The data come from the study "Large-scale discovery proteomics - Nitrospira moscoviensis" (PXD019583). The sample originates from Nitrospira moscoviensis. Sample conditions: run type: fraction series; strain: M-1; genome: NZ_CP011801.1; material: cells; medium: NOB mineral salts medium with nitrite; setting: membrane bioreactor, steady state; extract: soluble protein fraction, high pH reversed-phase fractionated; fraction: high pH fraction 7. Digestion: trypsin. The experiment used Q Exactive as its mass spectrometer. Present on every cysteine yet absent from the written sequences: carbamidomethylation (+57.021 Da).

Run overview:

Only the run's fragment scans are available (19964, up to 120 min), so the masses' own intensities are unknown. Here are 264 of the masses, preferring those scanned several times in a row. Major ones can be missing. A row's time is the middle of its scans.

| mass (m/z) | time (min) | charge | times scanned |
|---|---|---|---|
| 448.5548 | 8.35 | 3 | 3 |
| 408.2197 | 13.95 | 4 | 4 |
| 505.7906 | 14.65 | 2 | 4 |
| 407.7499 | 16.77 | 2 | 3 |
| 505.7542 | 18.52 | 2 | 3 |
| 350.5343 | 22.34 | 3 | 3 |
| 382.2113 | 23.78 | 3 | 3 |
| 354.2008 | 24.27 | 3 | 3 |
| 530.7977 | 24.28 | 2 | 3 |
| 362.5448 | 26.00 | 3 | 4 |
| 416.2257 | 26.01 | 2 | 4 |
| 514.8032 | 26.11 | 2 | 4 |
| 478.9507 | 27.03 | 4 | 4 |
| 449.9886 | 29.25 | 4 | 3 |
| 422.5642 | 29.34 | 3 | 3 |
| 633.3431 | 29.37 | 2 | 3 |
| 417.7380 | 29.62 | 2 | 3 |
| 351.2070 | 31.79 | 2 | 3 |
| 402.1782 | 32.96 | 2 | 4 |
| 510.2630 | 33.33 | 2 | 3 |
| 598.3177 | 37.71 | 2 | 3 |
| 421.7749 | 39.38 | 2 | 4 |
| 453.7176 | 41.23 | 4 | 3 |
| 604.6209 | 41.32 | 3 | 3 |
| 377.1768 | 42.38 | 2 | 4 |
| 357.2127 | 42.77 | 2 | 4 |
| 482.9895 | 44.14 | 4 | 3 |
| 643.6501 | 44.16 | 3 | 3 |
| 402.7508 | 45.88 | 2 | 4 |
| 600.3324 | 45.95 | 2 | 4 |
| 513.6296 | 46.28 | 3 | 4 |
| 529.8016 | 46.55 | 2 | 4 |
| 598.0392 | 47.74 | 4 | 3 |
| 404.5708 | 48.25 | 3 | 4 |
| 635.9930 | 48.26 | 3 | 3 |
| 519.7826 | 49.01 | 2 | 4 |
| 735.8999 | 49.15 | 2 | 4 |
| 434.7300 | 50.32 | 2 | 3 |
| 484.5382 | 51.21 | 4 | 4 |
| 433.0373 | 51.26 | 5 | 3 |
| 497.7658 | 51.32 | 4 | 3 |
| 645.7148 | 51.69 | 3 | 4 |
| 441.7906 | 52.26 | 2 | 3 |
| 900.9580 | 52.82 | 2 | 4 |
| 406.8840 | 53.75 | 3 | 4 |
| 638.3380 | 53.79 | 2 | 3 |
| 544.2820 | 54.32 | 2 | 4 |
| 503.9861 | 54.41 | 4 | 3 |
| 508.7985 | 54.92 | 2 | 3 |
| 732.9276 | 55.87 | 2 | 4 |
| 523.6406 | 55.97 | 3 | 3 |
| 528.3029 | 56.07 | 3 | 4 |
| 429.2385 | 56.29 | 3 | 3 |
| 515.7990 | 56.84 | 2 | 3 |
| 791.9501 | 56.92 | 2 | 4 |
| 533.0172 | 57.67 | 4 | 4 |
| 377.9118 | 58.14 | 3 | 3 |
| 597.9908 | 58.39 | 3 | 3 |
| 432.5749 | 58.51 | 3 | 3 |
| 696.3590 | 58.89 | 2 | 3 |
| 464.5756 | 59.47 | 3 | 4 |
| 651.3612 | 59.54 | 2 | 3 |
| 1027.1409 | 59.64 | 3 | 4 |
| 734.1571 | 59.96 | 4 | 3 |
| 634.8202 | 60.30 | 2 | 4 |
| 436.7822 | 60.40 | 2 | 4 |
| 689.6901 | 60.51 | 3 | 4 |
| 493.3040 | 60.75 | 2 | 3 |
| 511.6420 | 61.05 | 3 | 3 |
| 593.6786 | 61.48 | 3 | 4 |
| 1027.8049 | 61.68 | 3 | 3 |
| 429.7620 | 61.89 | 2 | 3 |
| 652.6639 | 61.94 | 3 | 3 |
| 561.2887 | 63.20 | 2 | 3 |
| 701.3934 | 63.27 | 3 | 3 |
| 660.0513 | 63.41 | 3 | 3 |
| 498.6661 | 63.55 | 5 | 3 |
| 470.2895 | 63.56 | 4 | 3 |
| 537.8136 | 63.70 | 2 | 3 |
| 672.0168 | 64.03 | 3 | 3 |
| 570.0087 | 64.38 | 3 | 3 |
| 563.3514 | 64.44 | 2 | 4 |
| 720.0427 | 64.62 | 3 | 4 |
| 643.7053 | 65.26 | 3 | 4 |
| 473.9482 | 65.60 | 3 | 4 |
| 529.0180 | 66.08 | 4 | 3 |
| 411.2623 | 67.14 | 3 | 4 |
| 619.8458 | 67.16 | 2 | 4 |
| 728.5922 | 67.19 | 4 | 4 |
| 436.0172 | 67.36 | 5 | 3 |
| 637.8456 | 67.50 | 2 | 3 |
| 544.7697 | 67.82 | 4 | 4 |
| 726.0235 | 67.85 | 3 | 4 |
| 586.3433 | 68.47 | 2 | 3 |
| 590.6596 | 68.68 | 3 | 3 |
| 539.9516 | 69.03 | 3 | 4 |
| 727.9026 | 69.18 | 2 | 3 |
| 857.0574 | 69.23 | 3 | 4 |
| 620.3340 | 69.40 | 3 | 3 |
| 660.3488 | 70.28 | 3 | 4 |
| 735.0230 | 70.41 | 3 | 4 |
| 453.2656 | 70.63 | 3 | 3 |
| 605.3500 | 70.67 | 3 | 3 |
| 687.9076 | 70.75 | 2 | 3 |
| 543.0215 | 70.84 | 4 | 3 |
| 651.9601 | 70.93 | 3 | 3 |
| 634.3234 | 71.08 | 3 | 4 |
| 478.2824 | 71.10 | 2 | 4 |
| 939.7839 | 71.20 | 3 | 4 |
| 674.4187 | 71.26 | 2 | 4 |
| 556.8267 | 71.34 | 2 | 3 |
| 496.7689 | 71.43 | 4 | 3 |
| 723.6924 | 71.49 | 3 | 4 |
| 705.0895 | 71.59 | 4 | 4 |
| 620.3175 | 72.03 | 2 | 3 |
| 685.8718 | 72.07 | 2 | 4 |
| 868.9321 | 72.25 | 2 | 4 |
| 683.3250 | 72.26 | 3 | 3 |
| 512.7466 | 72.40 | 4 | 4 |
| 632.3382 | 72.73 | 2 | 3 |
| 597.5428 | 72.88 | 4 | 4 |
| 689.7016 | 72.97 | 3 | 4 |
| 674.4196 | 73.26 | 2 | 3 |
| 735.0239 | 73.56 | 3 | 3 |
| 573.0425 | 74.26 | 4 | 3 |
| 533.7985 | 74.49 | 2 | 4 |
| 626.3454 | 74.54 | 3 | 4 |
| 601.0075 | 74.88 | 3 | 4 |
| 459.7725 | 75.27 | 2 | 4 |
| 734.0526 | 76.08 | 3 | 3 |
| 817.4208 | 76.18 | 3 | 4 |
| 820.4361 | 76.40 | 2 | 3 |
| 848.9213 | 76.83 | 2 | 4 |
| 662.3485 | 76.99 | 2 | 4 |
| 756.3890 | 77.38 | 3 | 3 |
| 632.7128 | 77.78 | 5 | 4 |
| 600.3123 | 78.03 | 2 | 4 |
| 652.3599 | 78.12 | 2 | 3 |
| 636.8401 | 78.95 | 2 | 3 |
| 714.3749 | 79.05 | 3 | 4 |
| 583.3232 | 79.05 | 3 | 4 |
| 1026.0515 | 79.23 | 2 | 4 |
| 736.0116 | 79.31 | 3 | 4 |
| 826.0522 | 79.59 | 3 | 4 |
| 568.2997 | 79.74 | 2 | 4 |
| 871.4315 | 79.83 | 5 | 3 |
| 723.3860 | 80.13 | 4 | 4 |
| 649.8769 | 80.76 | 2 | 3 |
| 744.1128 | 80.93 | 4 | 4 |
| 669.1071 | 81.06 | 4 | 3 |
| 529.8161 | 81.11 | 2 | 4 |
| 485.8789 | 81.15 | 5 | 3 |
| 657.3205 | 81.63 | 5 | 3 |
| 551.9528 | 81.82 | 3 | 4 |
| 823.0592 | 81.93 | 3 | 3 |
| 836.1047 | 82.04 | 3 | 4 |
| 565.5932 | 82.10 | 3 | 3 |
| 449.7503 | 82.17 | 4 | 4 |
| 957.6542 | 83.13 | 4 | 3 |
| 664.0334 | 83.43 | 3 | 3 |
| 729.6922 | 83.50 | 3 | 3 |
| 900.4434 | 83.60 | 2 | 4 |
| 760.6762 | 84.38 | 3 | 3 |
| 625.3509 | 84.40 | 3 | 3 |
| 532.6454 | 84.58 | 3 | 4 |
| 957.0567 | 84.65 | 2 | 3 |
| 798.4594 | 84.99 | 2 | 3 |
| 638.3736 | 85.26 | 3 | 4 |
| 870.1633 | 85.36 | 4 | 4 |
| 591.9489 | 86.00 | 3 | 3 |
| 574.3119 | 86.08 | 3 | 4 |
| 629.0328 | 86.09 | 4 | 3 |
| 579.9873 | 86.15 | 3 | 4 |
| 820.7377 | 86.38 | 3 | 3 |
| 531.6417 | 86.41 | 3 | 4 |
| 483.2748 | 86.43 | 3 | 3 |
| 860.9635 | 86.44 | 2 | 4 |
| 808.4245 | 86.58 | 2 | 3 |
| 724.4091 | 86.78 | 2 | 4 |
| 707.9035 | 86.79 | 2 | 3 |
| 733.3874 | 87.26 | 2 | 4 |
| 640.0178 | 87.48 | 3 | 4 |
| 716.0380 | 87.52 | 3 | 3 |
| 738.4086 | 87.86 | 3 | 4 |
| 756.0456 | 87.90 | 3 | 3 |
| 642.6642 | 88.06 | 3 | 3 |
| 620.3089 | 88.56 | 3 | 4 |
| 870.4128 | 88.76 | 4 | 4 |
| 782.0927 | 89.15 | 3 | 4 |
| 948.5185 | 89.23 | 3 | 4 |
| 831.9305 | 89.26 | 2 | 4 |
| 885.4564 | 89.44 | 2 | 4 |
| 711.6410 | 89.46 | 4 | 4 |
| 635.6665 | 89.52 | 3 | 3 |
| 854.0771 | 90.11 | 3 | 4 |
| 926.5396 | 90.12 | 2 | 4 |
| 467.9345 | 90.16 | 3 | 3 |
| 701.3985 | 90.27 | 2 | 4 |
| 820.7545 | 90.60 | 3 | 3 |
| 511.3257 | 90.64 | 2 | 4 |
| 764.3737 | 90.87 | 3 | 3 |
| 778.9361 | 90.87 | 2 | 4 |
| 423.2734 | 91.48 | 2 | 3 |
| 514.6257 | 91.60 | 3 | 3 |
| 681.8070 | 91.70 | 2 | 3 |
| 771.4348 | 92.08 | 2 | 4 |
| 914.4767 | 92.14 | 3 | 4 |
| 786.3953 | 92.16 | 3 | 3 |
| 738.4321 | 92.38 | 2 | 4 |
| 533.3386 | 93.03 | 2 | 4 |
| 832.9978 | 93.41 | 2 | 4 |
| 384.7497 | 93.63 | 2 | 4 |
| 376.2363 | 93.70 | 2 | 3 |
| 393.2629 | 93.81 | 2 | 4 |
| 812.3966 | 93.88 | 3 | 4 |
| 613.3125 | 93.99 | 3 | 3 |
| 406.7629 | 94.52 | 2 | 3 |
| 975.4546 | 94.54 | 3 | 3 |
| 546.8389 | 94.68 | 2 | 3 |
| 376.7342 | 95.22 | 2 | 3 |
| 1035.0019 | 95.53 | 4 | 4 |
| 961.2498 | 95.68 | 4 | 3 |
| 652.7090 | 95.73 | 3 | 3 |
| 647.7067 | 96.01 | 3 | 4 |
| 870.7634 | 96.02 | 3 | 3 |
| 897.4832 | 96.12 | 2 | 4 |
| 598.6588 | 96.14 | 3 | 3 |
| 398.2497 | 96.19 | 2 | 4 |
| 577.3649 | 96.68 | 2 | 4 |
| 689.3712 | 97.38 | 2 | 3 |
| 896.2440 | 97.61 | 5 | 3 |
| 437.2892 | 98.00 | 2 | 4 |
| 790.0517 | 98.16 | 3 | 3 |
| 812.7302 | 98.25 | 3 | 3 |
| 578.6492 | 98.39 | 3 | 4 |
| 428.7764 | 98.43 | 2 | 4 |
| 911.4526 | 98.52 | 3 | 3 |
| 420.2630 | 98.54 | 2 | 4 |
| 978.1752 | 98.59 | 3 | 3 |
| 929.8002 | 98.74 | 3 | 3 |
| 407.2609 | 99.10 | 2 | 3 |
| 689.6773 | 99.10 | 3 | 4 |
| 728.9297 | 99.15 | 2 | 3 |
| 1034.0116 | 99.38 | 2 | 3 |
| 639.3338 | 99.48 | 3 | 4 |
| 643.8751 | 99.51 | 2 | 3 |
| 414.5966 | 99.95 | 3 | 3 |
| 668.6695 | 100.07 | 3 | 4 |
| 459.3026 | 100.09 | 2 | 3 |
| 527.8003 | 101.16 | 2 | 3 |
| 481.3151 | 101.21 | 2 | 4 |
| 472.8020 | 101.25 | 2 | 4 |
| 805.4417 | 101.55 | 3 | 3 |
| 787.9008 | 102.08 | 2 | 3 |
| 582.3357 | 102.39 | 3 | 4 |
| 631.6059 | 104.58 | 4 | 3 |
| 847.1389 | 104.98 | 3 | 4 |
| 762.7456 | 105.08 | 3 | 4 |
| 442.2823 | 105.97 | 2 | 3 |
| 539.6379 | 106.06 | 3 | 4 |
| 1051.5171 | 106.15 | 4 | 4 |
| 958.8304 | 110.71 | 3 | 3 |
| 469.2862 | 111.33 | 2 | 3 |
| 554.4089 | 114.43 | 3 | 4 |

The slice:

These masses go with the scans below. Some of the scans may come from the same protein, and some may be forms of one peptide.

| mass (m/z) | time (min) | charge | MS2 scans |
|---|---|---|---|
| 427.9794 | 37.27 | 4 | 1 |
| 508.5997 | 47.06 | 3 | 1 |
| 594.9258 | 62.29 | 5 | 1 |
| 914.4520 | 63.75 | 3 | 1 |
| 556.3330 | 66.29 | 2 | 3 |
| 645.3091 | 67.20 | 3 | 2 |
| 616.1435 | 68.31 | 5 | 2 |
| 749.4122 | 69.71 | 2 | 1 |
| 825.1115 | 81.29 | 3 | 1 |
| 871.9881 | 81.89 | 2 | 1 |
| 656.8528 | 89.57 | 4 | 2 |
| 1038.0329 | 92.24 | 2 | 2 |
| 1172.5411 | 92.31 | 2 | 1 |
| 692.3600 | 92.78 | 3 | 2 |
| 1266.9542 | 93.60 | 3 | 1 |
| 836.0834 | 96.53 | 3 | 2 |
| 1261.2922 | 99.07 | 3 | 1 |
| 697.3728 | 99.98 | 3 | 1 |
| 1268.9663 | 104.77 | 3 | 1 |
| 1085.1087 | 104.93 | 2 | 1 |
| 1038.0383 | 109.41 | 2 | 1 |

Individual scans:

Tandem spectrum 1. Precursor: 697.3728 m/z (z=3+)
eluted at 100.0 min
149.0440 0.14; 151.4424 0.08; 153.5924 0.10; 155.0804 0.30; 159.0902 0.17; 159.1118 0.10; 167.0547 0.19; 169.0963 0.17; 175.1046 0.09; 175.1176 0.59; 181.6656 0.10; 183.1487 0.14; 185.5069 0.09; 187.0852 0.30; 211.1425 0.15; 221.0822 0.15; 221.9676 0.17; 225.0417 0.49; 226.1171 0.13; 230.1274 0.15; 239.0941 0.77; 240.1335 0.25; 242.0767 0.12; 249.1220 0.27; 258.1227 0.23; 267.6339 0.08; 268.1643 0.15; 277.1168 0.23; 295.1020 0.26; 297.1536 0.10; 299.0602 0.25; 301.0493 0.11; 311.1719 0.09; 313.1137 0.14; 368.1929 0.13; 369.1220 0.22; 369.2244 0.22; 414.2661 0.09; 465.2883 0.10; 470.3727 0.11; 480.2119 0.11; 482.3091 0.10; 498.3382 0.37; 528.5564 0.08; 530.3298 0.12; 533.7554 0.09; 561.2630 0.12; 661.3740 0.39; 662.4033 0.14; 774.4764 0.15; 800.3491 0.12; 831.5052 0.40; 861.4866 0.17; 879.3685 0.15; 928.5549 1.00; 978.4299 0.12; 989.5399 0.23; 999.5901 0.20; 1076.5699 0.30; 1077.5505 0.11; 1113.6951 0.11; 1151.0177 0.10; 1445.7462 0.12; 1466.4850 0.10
ID: FELGGGCTGVIAPGLYPLLR
Reliability: confident
Protein: Uncharacterized protein (NITMOv2_3298, A0A0K2GFG2)
Identified fragments: y1 (175.1176); APG internal (226.1171); a2 (249.1220); PGL internal (268.1643); b2 (277.1168); y4 (498.3382); b6 (561.2630); y6 (774.4764); y7 (831.5052); b9 (879.3685); y8 (928.5549); b10 (978.4299); y9 (999.5901)

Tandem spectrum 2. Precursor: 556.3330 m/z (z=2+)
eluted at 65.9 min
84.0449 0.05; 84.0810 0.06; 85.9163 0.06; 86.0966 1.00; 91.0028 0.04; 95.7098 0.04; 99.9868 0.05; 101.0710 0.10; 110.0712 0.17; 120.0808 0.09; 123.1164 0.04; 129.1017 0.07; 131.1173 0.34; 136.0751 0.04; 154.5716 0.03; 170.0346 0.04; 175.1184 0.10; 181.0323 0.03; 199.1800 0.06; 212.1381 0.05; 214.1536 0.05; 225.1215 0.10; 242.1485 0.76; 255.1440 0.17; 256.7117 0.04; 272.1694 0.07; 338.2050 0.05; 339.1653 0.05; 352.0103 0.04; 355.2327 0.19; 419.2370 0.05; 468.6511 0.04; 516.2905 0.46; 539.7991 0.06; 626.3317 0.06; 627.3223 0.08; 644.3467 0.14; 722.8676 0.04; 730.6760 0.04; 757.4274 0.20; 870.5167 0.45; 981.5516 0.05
ID: LQLLQPFPR
Reliability: confident
Protein: Aconitate hydratase A (acnA, A0A0K2G845)
Identified fragments: immonium Q-NH3 (84.0449); immonium L/I (86.0966); immonium Q (101.0710); immonium F (120.0808); y1 (175.1184); a2 (214.1536); b2-NH3 (225.1215); b2 (242.1485); y2-NH3 (255.1440); y2 (272.1694); b3-NH3 (338.2050); b3 (355.2327); y3 (419.2370); y4 (516.2905); y5-NH3 (627.3223); y5 (644.3467); y6 (757.4274); y7 (870.5167); y8-NH3 (981.5516)

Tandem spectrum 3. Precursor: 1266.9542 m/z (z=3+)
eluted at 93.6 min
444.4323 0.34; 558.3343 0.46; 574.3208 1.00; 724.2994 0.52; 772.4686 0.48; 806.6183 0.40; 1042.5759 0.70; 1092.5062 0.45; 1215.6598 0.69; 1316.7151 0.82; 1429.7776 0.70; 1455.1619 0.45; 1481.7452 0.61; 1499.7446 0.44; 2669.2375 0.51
ID: ISDNM[Oxidation]FLGANNAFSSEPGKGTDVLTGESGLTIAQIAR via the M+1 peak
Reliability: unlikely
Could also be: ISDNM[Oxidation]FLGANN[Deamidated]AFSSEPGKGTDVLTGESGLTIAQIAR, unlikely; ISDNM[Oxidation]FLGAN[Deamidated]NAFSSEPGKGTDVLTGESGLTIAQIAR, unlikely
The 1 Da shift has two readings: isotope or deamidation.
Protein: Aconitate hydratase A (acnA, A0A0K2G845), if the peptide is right
Identified fragments (best match): y5 (558.3343); b6 (724.2994); y7 (772.4686); y21++ (1042.5759); y12 (1215.6598); y13 (1316.7151); y14 (1429.7776)

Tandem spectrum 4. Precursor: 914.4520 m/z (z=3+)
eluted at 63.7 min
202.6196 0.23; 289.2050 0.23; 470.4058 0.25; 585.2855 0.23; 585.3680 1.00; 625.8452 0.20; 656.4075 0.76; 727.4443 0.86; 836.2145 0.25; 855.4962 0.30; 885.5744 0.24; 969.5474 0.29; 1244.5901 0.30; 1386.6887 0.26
ID: VTNNSSGEHGFLLTADENQAAPTVLR
Reliability: possible
Protein: EfeO-type cupredoxin-like domain-containing protein (NITMOv2_4492, A0A0K2GIV1), if the peptide is right
Identified fragments: y5 (585.3680); y6 (656.4075); y7 (727.4443); y8 (855.4962); y9 (969.5474)

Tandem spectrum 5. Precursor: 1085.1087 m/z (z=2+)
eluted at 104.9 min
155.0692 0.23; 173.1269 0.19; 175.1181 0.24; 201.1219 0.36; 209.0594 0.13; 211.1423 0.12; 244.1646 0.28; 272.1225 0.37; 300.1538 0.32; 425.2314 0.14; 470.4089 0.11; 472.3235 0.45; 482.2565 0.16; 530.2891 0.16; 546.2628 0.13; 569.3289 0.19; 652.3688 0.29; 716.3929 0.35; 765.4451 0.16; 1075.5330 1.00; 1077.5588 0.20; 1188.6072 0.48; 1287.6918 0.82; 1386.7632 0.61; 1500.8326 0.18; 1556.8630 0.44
ID: TVLGELGLVVIPFDEDLALR
Reliability: probable
Protein: PIN domain-containing protein (NITMOv2_3011, A0A0K2GEP3)
Identified fragments: a2 (173.1269); y1 (175.1181); b2 (201.1219); IP internal (211.1423); LGE internal (300.1538); y4 (472.3235); b5-H2O (482.2565); b7-H2O (652.3688); y6 (716.3929); b8-H2O (765.4451); y9 (1075.5330); y10 (1188.6072); y11 (1287.6918); y12 (1386.7632); y14 (1556.8630)

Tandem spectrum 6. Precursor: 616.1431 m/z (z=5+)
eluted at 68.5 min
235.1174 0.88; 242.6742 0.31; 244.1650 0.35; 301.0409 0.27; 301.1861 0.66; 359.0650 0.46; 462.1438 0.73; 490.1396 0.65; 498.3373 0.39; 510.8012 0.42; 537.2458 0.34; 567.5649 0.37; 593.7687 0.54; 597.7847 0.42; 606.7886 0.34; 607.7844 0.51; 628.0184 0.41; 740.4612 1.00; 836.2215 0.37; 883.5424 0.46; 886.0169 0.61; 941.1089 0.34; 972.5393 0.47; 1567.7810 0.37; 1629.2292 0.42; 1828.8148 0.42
ID: LAVPHSSGISLDQPPKSEVLHSNALPLIR via the M+1 peak
Reliability: possible
Protein: DUF4365 domain-containing protein (NITMOv2_3731, A0A0K2GHL4), if the peptide is right
Identified fragments: y4 (498.3373); y9++ (510.8012); y8 (883.5424); y16++ (886.0169)

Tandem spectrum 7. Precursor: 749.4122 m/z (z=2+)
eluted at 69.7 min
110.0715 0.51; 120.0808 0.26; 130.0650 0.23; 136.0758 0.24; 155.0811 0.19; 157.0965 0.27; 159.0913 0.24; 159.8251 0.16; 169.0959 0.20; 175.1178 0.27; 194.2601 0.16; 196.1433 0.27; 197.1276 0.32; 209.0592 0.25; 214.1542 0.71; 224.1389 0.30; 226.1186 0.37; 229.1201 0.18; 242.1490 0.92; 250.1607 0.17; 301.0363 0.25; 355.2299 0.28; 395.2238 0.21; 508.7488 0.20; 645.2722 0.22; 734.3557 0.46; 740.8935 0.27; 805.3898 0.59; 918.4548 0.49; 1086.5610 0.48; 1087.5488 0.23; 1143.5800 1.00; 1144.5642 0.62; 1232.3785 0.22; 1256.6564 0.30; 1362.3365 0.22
ID: QLIGPALASAACLGR
Reliability: probable
Protein: Maltokinase (NITMOv2_3869, A0A0K2GH40)
Identified fragments: GP internal (155.0811); PA internal (169.0959); y1 (175.1178); a2 (214.1542); b2-H2O (224.1389); b2 (242.1490); b3 (355.2299); b4-NH3 (395.2238); y7 (734.3557); precursor-NH3++ (740.8935); y8 (805.3898); y11 (1086.5610); y12 (1143.5800); y13 (1256.6564)

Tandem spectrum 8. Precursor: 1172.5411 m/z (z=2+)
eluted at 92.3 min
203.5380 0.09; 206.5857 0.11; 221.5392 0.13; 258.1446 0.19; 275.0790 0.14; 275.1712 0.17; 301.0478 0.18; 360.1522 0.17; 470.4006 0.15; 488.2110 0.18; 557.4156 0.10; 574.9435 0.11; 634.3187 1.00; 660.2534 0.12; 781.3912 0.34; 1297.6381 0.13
ID: GTICNMGAELGATTSVFPFDQK
Reliability: possible
Protein: Aconitate hydratase A (acnA, A0A0K2G845), if the peptide is right
Identified fragments: y2-NH3 (258.1446); CN internal (275.0790); y2 (275.1712); PFDQ internal (488.2110); y5 (634.3187); b6-NH3 (660.2534); y6 (781.3912); y12 (1297.6381)

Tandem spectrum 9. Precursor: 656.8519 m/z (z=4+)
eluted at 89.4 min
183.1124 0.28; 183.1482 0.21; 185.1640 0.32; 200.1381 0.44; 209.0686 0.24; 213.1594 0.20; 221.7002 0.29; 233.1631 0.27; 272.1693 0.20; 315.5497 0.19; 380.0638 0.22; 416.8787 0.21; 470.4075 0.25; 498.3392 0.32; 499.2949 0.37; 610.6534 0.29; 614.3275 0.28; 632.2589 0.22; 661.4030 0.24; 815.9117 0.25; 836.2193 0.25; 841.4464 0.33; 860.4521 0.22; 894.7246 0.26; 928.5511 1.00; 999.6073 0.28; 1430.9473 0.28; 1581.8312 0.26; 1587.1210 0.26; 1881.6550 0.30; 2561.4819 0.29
Relative to scan 1, the neutral mass is about 534.28 Da heavier. Recurring here: that scan's y4, y8 and y9.
ID: DKYKFELGGGCTGVIAPGLYPLLR
Reliability: possible
Protein: Uncharacterized protein (NITMOv2_3298, A0A0K2GFG2), if the peptide is right
Identified fragments: y4 (498.3392); y5 (661.4030); y8 (928.5511); y9 (999.6073)

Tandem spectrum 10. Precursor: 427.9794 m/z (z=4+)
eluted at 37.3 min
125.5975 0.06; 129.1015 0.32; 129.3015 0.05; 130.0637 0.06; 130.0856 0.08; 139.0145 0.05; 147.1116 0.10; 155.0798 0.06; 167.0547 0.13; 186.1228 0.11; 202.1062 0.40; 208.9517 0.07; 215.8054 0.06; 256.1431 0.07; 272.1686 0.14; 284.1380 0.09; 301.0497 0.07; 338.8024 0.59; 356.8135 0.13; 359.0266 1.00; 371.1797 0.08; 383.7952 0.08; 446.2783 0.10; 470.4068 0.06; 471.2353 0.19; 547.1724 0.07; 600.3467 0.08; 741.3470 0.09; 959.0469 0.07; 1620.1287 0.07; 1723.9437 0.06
ID: GKTTTDHISPAGPWLK
Reliability: probable
Protein: Aconitate hydratase A (acnA, A0A0K2G845)
Identified fragments: y1-H2O (129.1015); y1-NH3 (130.0856); y1 (147.1116); b2 (186.1228); y4++ (272.1686); b7++ (371.1797); y3 (446.2783); b9++ (471.2353); y5 (600.3467); b7 (741.3470)

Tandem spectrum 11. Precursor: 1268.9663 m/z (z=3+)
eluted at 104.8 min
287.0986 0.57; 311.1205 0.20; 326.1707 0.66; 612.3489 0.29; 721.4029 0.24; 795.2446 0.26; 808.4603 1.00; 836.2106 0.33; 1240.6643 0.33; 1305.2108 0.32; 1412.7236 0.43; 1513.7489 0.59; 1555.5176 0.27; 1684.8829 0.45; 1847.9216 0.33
ID: NDGINETLSFLASPEVVTAYAVTGDLGFDPVHQTVK
Reliability: possible
Protein: Aconitate hydratase A (acnA, A0A0K2G845), if the peptide is right
Identified fragments: b3 (287.0986); PEV internal (326.1707); y5 (612.3489); y7 (808.4603); y11 (1240.6643); y13 (1412.7236); y14 (1513.7489)

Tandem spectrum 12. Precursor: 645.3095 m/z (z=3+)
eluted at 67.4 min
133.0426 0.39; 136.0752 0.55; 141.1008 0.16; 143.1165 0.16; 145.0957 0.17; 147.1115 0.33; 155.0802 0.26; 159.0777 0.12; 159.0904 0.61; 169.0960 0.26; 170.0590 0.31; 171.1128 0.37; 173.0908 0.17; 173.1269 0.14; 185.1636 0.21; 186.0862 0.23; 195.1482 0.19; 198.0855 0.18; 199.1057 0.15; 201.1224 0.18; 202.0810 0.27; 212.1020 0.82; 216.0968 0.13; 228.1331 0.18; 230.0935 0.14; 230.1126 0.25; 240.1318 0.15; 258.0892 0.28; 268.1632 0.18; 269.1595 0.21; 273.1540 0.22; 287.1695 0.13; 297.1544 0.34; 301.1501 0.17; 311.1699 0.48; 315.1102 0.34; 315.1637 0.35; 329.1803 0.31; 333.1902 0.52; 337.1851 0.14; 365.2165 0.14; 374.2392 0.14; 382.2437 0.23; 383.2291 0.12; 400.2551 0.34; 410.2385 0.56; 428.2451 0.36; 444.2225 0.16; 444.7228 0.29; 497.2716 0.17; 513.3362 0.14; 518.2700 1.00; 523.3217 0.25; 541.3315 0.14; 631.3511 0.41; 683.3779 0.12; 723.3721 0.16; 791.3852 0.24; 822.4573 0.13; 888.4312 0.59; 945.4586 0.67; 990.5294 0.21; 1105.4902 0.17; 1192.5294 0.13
ID: LGGTVLSNSCGPCIGQWK
Reliability: confident
Protein: Aconitate hydratase A (acnA, A0A0K2G845)
Identified fragments: immonium C(cam) (133.0426); a2 (143.1165); y1 (147.1115); GP internal (155.0802); immonium W (159.0904); b2 (171.1128); TV-CO internal (173.1269); GQ internal (186.0862); GGT-H2O internal (198.0855); TV internal (201.1224); SN internal (202.0810); GGT internal (216.0968); b3 (228.1331); PC-CO internal (230.0935); PC internal (258.0892); LSN-H2O internal (297.1544); b4-H2O (311.1699); CGP internal (315.1102); LSN internal (315.1637); b4 (329.1803); y2 (333.1902); a5 (400.2551); b5-H2O (410.2385); b5 (428.2451); y3-NH3 (444.2225); y7++ (444.7228); a6 (513.3362); y4 (518.2700); b6-H2O (523.3217); b6 (541.3315); y5 (631.3511); y6 (791.3852); y7 (888.4312); y8 (945.4586); y9 (1105.4902); y10 (1192.5294)

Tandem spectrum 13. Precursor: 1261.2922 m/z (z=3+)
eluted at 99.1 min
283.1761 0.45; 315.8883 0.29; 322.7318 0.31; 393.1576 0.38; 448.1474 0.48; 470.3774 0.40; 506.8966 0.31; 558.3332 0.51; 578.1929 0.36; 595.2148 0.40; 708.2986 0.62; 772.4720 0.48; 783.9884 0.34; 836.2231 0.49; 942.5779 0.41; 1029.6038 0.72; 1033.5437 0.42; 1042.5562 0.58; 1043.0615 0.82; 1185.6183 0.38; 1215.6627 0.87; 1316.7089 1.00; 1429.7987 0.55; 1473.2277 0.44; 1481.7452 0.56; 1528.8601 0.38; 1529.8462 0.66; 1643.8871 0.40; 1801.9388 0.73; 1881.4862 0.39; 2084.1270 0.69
ID: ISDNMFLGANNAFSSEPGKGTDVLTGESGLTIAQIAR
Reliability: probable
Protein: Aconitate hydratase A (acnA, A0A0K2G845)
Identified fragments: PGK internal (283.1761); NMF internal (393.1576); SDNM internal (448.1474); y5 (558.3332); b6 (708.2986); y10 (1029.6038); y21++ (1042.5562); y21++ iso1 (1043.0615); y12 (1215.6627); y13 (1316.7089); y14 (1429.7987); y15 (1528.8601); y16 (1643.8871); y21 (2084.1270)

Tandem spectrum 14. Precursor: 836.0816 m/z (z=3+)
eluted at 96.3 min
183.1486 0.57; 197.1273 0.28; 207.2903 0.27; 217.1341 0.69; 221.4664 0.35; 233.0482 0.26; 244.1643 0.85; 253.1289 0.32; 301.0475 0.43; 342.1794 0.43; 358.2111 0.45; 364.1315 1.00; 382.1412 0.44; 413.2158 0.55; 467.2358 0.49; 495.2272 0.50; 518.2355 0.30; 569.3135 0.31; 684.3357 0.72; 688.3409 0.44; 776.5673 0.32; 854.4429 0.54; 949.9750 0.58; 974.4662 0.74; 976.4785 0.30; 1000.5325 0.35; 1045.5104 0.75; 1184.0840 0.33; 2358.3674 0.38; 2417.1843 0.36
ID: YSMIIPPFAGVDAVAGTQGLCNPK
Reliability: probable
Protein: Sulfide-quinone reductase (sqr, A0A0K2GHC5)
Identified fragments: y2 (244.1643); PPF internal (342.1794); y3 (358.2111); b3-H2O (364.1315); b3 (382.1412); PPFA internal (413.2158); b4 (495.2272); y4 (518.2355); y6 (688.3409); y19++ (949.9750); y9 (974.4662); y10 (1045.5104)

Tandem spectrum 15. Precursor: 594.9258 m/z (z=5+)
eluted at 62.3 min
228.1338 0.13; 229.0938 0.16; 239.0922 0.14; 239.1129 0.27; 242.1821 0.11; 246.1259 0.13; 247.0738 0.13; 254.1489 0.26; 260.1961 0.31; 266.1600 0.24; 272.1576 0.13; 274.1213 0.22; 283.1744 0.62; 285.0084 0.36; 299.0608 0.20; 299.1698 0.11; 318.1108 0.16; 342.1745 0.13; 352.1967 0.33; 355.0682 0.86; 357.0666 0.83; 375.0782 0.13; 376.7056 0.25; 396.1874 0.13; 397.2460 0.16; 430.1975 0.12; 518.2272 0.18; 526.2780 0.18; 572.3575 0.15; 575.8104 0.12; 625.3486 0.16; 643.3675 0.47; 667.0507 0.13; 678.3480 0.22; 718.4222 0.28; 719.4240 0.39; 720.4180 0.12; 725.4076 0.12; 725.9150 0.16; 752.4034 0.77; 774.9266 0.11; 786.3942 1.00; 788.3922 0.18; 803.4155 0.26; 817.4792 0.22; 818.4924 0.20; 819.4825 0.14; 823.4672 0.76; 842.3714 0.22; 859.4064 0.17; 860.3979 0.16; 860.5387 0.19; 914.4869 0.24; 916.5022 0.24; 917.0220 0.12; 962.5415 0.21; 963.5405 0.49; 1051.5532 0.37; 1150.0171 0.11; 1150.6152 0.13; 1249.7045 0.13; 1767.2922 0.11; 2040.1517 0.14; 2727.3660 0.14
ID: LSAMDLNNLAPGKPVTVVVHKPNGEEIK
Reliability: confident
Protein: Aconitate hydratase A (acnA, A0A0K2G845)
Identified fragments: b3-H2O (254.1489); y2 (260.1961); b3 (272.1576); PGK internal (283.1744); NLA internal (299.1698); AMD internal (318.1108); LNN internal (342.1745); PVTV internal (397.2460); b5 (518.2272); y9++ (526.2780); y10++ (575.8104); y11++ (625.3486); y18+++ (643.3675); y19+++ (667.0507); y13++ (725.4076); y13++ iso1 (725.9150); b15-H2O++ (752.4034); y14++ (774.9266); y7 (786.3942); b16-NH3++ (803.4155); y15++ (823.4672); b8-NH3 (842.3714); b8 (859.4064); y8 (914.4869); y9 (1051.5532); y10 (1150.6152); y11 (1249.7045)

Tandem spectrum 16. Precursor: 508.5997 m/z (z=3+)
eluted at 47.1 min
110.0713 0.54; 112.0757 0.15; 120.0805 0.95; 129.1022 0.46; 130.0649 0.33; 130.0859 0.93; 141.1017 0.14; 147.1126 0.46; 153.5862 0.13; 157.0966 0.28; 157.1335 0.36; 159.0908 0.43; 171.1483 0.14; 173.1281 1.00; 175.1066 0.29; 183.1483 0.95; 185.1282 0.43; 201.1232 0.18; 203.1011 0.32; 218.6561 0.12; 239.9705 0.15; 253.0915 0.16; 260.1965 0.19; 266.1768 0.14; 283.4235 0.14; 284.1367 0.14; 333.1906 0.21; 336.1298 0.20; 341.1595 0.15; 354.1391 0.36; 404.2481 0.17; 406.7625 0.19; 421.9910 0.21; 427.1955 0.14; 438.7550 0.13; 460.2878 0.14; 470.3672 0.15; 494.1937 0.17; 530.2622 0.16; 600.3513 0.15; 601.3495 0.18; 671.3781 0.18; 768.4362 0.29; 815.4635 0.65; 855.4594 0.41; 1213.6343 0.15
ID: TTTDHISPAGPWLK
Reliability: confident
Protein: Aconitate hydratase A (acnA, A0A0K2G845)
Identified fragments: immonium H (110.0713); y1-H2O (129.1022); y1-NH3 (130.0859); y1 (147.1126); immonium W (159.0908); a2 (175.1066); b2 (203.1011); y2 (260.1965); TDH-H2O internal (336.1298); GPW internal (341.1595); TDH internal (354.1391); b8++ (427.1955); y5 (600.3513); y6 (671.3781); y7 (768.4362); y8 (855.4594)

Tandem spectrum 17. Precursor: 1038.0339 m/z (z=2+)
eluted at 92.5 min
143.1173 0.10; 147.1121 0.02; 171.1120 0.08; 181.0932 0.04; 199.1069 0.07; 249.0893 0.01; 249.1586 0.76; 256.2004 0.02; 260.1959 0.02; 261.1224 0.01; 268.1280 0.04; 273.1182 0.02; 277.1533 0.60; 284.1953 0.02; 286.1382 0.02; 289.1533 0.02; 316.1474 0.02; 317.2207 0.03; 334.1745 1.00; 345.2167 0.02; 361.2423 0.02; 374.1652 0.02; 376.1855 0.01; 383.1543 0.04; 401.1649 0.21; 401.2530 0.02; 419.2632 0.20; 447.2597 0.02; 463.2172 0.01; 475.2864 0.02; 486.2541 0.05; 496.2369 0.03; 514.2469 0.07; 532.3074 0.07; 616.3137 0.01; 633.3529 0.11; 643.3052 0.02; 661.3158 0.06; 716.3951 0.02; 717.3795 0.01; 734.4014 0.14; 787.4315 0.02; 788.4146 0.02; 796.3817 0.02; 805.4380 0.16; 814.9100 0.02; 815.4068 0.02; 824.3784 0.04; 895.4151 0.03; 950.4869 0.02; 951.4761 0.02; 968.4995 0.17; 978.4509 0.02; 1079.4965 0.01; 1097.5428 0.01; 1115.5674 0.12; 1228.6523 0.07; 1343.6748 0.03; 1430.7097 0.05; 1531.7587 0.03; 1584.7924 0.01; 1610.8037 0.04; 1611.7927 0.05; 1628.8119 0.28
ID: YIGIPTSDLFYATTGNTLK
Reliability: confident
Protein: EfeO-type cupredoxin-like domain-containing protein (NITMOv2_4492, A0A0K2GIV1)
Identified fragments: IG-CO internal (143.1173); y1 (147.1121); IG internal (171.1120); PT internal (199.1069); a2 (249.1586); y2 (260.1959); PTS-H2O internal (268.1280); TGN internal (273.1182); b2 (277.1533); IGI internal (284.1953); PTS internal (286.1382); SDL internal (316.1474); b3 (334.1745); y3 (361.2423); TTGN internal (374.1652); DLF internal (376.1855); PTSD internal (401.1649); a4 (419.2632); b4 (447.2597); SDLF internal (463.2172); y4 (475.2864); PTSDL internal (514.2469); y5 (532.3074); y6 (633.3529); PTSDLF internal (661.3158); y7-H2O (716.3951); y7-NH3 (717.3795); y7 (734.4014); y8-H2O (787.4315); y8-NH3 (788.4146); y8 (805.4380); y15++ (814.9100); y15++ iso1 (815.4068); y9-H2O (950.4869); y9-NH3 (951.4761); y9 (968.4995); y10 (1115.5674); y11 (1228.6523); y12 (1343.6748); y13 (1430.7097); y14 (1531.7587); y15-H2O (1610.8037); y15-NH3 (1611.7927); y15 (1628.8119)

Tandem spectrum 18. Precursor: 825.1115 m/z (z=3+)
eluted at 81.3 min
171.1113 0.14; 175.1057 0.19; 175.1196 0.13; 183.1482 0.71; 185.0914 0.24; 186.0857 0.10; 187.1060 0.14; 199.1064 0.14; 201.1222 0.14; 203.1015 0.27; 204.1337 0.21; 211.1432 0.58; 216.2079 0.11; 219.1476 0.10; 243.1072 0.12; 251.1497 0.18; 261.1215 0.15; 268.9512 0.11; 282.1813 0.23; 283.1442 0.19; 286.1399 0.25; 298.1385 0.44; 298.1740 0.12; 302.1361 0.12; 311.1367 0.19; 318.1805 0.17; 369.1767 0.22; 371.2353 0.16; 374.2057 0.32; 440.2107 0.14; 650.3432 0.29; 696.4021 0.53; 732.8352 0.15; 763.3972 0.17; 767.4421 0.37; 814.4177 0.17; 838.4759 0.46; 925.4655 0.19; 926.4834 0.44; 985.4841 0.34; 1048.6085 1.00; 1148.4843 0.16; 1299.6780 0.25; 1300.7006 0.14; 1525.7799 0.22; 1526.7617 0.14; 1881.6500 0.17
ID: FLGVAAEEPAPAEAAPLAAPVEPVR via the M+1 peak
Reliability: probable
Protein: Uncharacterized protein (NITMOv2_0186, A0A0K2G6M7)
Identified fragments: y1 (175.1196); APL internal (282.1813); EPA internal (298.1385); b3 (318.1805); APAE internal (369.1767); y3 (371.2353); PAEAA internal (440.2107); y6 (696.4021); y7 (767.4421); y8 (838.4759); b10 (985.4841); y10 (1048.6085)

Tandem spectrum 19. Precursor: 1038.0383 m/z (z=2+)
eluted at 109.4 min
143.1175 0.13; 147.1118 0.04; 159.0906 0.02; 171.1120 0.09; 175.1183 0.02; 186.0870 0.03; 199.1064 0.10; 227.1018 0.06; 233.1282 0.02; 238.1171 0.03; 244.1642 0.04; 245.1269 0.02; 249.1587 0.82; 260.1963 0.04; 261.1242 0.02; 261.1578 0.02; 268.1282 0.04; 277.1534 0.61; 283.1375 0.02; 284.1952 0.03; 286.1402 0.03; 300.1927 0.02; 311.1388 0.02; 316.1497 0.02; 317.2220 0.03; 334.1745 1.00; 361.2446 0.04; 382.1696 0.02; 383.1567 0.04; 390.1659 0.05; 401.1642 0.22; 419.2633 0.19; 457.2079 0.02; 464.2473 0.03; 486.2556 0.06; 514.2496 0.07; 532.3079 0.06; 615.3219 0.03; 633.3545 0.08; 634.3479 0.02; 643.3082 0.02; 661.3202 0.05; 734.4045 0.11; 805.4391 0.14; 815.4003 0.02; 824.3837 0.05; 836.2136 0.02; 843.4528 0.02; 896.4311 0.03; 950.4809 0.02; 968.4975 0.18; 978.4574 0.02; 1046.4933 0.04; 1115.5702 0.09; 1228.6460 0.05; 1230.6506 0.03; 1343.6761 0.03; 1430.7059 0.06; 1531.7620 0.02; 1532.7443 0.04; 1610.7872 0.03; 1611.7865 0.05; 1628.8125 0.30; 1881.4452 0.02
The same precursor as scan 17, but 17 min later. Shared peaks include scan 17's y8, y9, y10, y11, y12, y13, y14 and y15.
ID: YIGIPTSDLFYATTGNTLK
Reliability: confident
Protein: EfeO-type cupredoxin-like domain-containing protein (NITMOv2_4492, A0A0K2GIV1)
Identified fragments: IG-CO internal (143.1175); y1 (147.1118); IG internal (171.1120); PT internal (199.1064); a2 (249.1587); y2 (260.1963); LF internal (261.1578); PTS-H2O internal (268.1282); b2 (277.1534); IGI internal (284.1952); PTS internal (286.1402); FY internal (311.1388); SDL internal (316.1497); b3 (334.1745); y3 (361.2446); PTSD internal (401.1642); PTSDL internal (514.2496); y5 (532.3079); y6 (633.3545); PTSDLF internal (661.3202); y7 (734.4045); y8 (805.4391); y9-H2O (950.4809); y9 (968.4975); y10 (1115.5702); y11 (1228.6460); y12 (1343.6761); y13 (1430.7059); y14 (1531.7620); y15-H2O (1610.7872); y15-NH3 (1611.7865); y15 (1628.8125)

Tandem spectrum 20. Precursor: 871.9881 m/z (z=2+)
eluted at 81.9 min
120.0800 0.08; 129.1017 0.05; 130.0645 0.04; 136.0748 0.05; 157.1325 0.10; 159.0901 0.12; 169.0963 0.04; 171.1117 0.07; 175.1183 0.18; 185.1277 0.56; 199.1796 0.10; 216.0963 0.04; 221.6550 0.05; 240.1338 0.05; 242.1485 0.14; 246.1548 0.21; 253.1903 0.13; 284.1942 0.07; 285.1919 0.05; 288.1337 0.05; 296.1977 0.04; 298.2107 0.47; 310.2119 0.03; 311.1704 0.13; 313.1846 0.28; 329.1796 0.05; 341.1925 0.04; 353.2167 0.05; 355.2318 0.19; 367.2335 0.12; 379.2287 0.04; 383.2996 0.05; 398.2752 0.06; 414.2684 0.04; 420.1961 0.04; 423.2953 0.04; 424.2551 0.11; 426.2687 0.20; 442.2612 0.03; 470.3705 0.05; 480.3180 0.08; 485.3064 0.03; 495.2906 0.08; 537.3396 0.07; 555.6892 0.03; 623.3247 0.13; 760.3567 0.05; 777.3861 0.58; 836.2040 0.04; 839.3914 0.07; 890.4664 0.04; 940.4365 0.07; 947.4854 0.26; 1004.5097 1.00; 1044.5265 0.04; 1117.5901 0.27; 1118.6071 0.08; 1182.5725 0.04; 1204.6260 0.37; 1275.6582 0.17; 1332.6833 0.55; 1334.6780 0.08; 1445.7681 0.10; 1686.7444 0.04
ID: IAIIGASIGGLPAAYEAR
Reliability: confident
Protein: Sulfide-quinone reductase (sqr, A0A0K2GHC5)
Identified fragments: immonium Y (136.0748); a2 (157.1325); PA internal (169.0963); IG internal (171.1117); y1 (175.1183); b2 (185.1277); GAS internal (216.0963); PAA internal (240.1338); IGA internal (242.1485); y2 (246.1548); IIG internal (284.1942); b3 (298.2107); IGAS internal (329.1796); LPAA internal (353.2167); AIIG internal (355.2318); y7-NH3 (760.3567); y7 (777.3861); y8 (890.4664); y9 (947.4854); y10 (1004.5097); y11 (1117.5901); y12 (1204.6260); y13 (1275.6582); y14 (1332.6833); y15 (1445.7681)

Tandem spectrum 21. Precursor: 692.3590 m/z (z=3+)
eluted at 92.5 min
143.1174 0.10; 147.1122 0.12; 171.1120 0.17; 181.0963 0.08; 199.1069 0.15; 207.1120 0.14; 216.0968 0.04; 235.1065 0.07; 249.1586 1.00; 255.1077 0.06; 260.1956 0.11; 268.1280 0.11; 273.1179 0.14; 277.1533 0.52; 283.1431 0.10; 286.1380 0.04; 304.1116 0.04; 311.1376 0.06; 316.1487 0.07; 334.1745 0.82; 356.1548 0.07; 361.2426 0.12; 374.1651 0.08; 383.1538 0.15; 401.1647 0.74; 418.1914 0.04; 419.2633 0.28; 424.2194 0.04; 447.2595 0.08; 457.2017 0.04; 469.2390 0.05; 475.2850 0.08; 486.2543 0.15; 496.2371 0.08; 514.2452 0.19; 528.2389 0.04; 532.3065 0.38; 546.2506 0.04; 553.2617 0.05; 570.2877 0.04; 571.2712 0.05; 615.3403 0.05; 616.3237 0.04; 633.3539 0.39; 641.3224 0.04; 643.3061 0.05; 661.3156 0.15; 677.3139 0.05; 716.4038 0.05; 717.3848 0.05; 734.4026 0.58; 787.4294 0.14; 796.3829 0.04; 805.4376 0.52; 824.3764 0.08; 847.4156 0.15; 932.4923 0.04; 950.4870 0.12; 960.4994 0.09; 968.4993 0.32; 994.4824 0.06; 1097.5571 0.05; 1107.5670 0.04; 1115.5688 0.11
The same neutral mass as scan 17, in a different charge state and at about the same time. Recurring here: that scan's y3, y4, y5, y6, y7, y8, y9 and y10.
ID: YIGIPTSDLFYATTGNTLK
Reliability: confident
Protein: EfeO-type cupredoxin-like domain-containing protein (NITMOv2_4492, A0A0K2GIV1)
Identified fragments: IG-CO internal (143.1174); y1 (147.1122); IG internal (171.1120); PT-H2O internal (181.0963); PT internal (199.1069); YA-CO internal (207.1120); NT internal (216.0968); YA internal (235.1065); a2 (249.1586); TGN-H2O internal (255.1077); y2 (260.1956); PTS-H2O internal (268.1280); TGN internal (273.1179); b2 (277.1533); FY-CO internal (283.1431); PTS internal (286.1380); TSD internal (304.1116); FY internal (311.1376); SDL internal (316.1487); b3 (334.1745); y3 (361.2426); TTGN internal (374.1651); PTSD internal (401.1647); a4 (419.2633); LFY internal (424.2194); b4 (447.2595); y4 (475.2850); PTSDL internal (514.2452); y5 (532.3065); y6-H2O (615.3403); y6-NH3 (616.3237); y6 (633.3539); PTSDLF internal (661.3156); y7 (734.4026); y8-H2O (787.4294); y8 (805.4376); b8 (847.4156); y9-H2O (950.4870); b9 (960.4994); y9 (968.4993); y10-H2O (1097.5571); b10 (1107.5670); y10 (1115.5688)

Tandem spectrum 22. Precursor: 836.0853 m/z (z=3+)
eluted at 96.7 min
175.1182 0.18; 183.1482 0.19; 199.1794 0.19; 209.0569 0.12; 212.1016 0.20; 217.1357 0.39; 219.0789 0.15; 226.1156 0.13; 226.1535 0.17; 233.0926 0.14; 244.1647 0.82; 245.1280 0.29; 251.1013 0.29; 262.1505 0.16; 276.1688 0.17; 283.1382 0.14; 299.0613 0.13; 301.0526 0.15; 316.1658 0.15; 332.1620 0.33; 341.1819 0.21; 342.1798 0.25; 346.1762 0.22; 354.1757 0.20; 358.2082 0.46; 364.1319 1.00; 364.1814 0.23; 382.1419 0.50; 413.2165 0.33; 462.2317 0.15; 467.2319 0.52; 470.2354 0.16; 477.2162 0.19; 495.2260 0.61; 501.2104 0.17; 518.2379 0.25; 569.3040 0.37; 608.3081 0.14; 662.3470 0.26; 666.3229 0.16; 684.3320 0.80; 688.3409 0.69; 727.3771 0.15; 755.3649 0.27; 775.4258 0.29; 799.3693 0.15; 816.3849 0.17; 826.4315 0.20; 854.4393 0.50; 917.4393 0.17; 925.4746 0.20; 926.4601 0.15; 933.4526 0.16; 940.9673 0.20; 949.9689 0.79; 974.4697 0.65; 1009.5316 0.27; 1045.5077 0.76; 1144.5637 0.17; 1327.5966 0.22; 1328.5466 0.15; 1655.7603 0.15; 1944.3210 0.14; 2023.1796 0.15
Same precursor as scan 14 and at about the same time. Shared peaks include that scan's b4, y2, y3, y4, y6, y9, y10 and y19++.
ID: YSMIIPPFAGVDAVAGTQGLCNPK
Reliability: confident
Protein: Sulfide-quinone reductase (sqr, A0A0K2GHC5)
Identified fragments: NP internal (212.1016); SM internal (219.0789); y2-H2O (226.1535); b2-H2O (233.0926); y2 (244.1647); PF internal (245.1280); b2 (251.1013); y5++ (316.1658); SMI internal (332.1620); y3-NH3 (341.1819); PPF internal (342.1798); y3 (358.2082); b3-H2O (364.1319); b3 (382.1419); PPFA internal (413.2165); a4 (467.2319); PPFAG internal (470.2354); b4-H2O (477.2162); b4 (495.2260); y4-NH3 (501.2104); y4 (518.2379); PPFAGV internal (569.3040); b5 (608.3081); y6 (688.3409); y7-NH3 (799.3693); y8 (917.4393); y19-H2O++ (940.9673); y19++ (949.9689); y9 (974.4697); y10 (1045.5077); y11 (1144.5637)

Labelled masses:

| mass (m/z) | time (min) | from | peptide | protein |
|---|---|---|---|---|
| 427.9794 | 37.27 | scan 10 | GKTTTDHISPAGPWLK | acnA |
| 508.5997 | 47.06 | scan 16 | TTTDHISPAGPWLK | acnA |
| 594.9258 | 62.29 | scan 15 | LSAMDLNNLAPGKPVTVVVHKPNGEEIK | acnA |
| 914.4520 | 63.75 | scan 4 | VTNNSSGEHGFLLTADENQAAPTVLR (uncertain) | EfeO-type cupredoxin-like domain-containing protein (A0A0K2GIV1), if the peptide is right |
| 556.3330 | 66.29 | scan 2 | LQLLQPFPR | acnA |
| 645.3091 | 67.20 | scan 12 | LGGTVLSNSCGPCIGQWK | acnA |
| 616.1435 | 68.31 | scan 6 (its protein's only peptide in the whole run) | LAVPHSSGISLDQPPKSEVLHSNALPLIR via the M+1 peak (uncertain) | DUF4365 domain-containing protein (A0A0K2GHL4), if the peptide is right (rests on one peptide) |
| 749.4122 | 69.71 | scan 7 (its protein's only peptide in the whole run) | QLIGPALASAACLGR | Maltokinase (A0A0K2GH40) (rests on one peptide) |
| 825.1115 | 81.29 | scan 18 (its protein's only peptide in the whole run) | FLGVAAEEPAPAEAAPLAAPVEPVR via the M+1 peak | Uncharacterized protein (A0A0K2G6M7) (rests on one peptide) |
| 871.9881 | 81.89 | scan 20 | IAIIGASIGGLPAAYEAR | sqr |
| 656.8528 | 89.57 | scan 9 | DKYKFELGGGCTGVIAPGLYPLLR (uncertain) | Uncharacterized protein (A0A0K2GFG2), if the peptide is right |
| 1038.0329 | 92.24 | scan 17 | YIGIPTSDLFYATTGNTLK | EfeO-type cupredoxin-like domain-containing protein (A0A0K2GIV1) |
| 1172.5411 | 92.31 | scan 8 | GTICNMGAELGATTSVFPFDQK (uncertain) | acnA, if the peptide is right |
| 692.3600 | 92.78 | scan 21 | YIGIPTSDLFYATTGNTLK | EfeO-type cupredoxin-like domain-containing protein (A0A0K2GIV1) |
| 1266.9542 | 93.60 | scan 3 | ISDNM[Oxidation]FLGANNAFSSEPGKGTDVLTGESGLTIAQIAR via the M+1 peak (only a guess) | acnA, if the peptide is right |
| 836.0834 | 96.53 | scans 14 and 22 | YSMIIPPFAGVDAVAGTQGLCNPK | sqr |
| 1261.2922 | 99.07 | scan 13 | ISDNMFLGANNAFSSEPGKGTDVLTGESGLTIAQIAR | acnA |
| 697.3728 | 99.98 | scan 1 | FELGGGCTGVIAPGLYPLLR | Uncharacterized protein (A0A0K2GFG2) |
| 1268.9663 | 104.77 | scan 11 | NDGINETLSFLASPEVVTAYAVTGDLGFDPVHQTVK (uncertain) | acnA, if the peptide is right |
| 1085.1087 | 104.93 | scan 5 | TVLGELGLVVIPFDEDLALR | PIN domain-containing protein (A0A0K2GEP3) |
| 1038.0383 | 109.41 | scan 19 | YIGIPTSDLFYATTGNTLK | EfeO-type cupredoxin-like domain-containing protein (A0A0K2GIV1) |

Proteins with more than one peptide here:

- Scans 2, 10, 12, 13, 15 and 16: 6 peptides of Aconitate hydratase A (acnA, A0A0K2G845). These scans cover residues 410-427, 536-544, 561-576, 584-620 and 696-723 of its 748 residues. Scans 3, 8 and 11 may belong here too.
- Scans 14, 20 and 22: 2 peptides of Sulfide-quinone reductase (sqr, A0A0K2GHC5). These scans cover residues 4-21 and 245-268 of its 415 residues.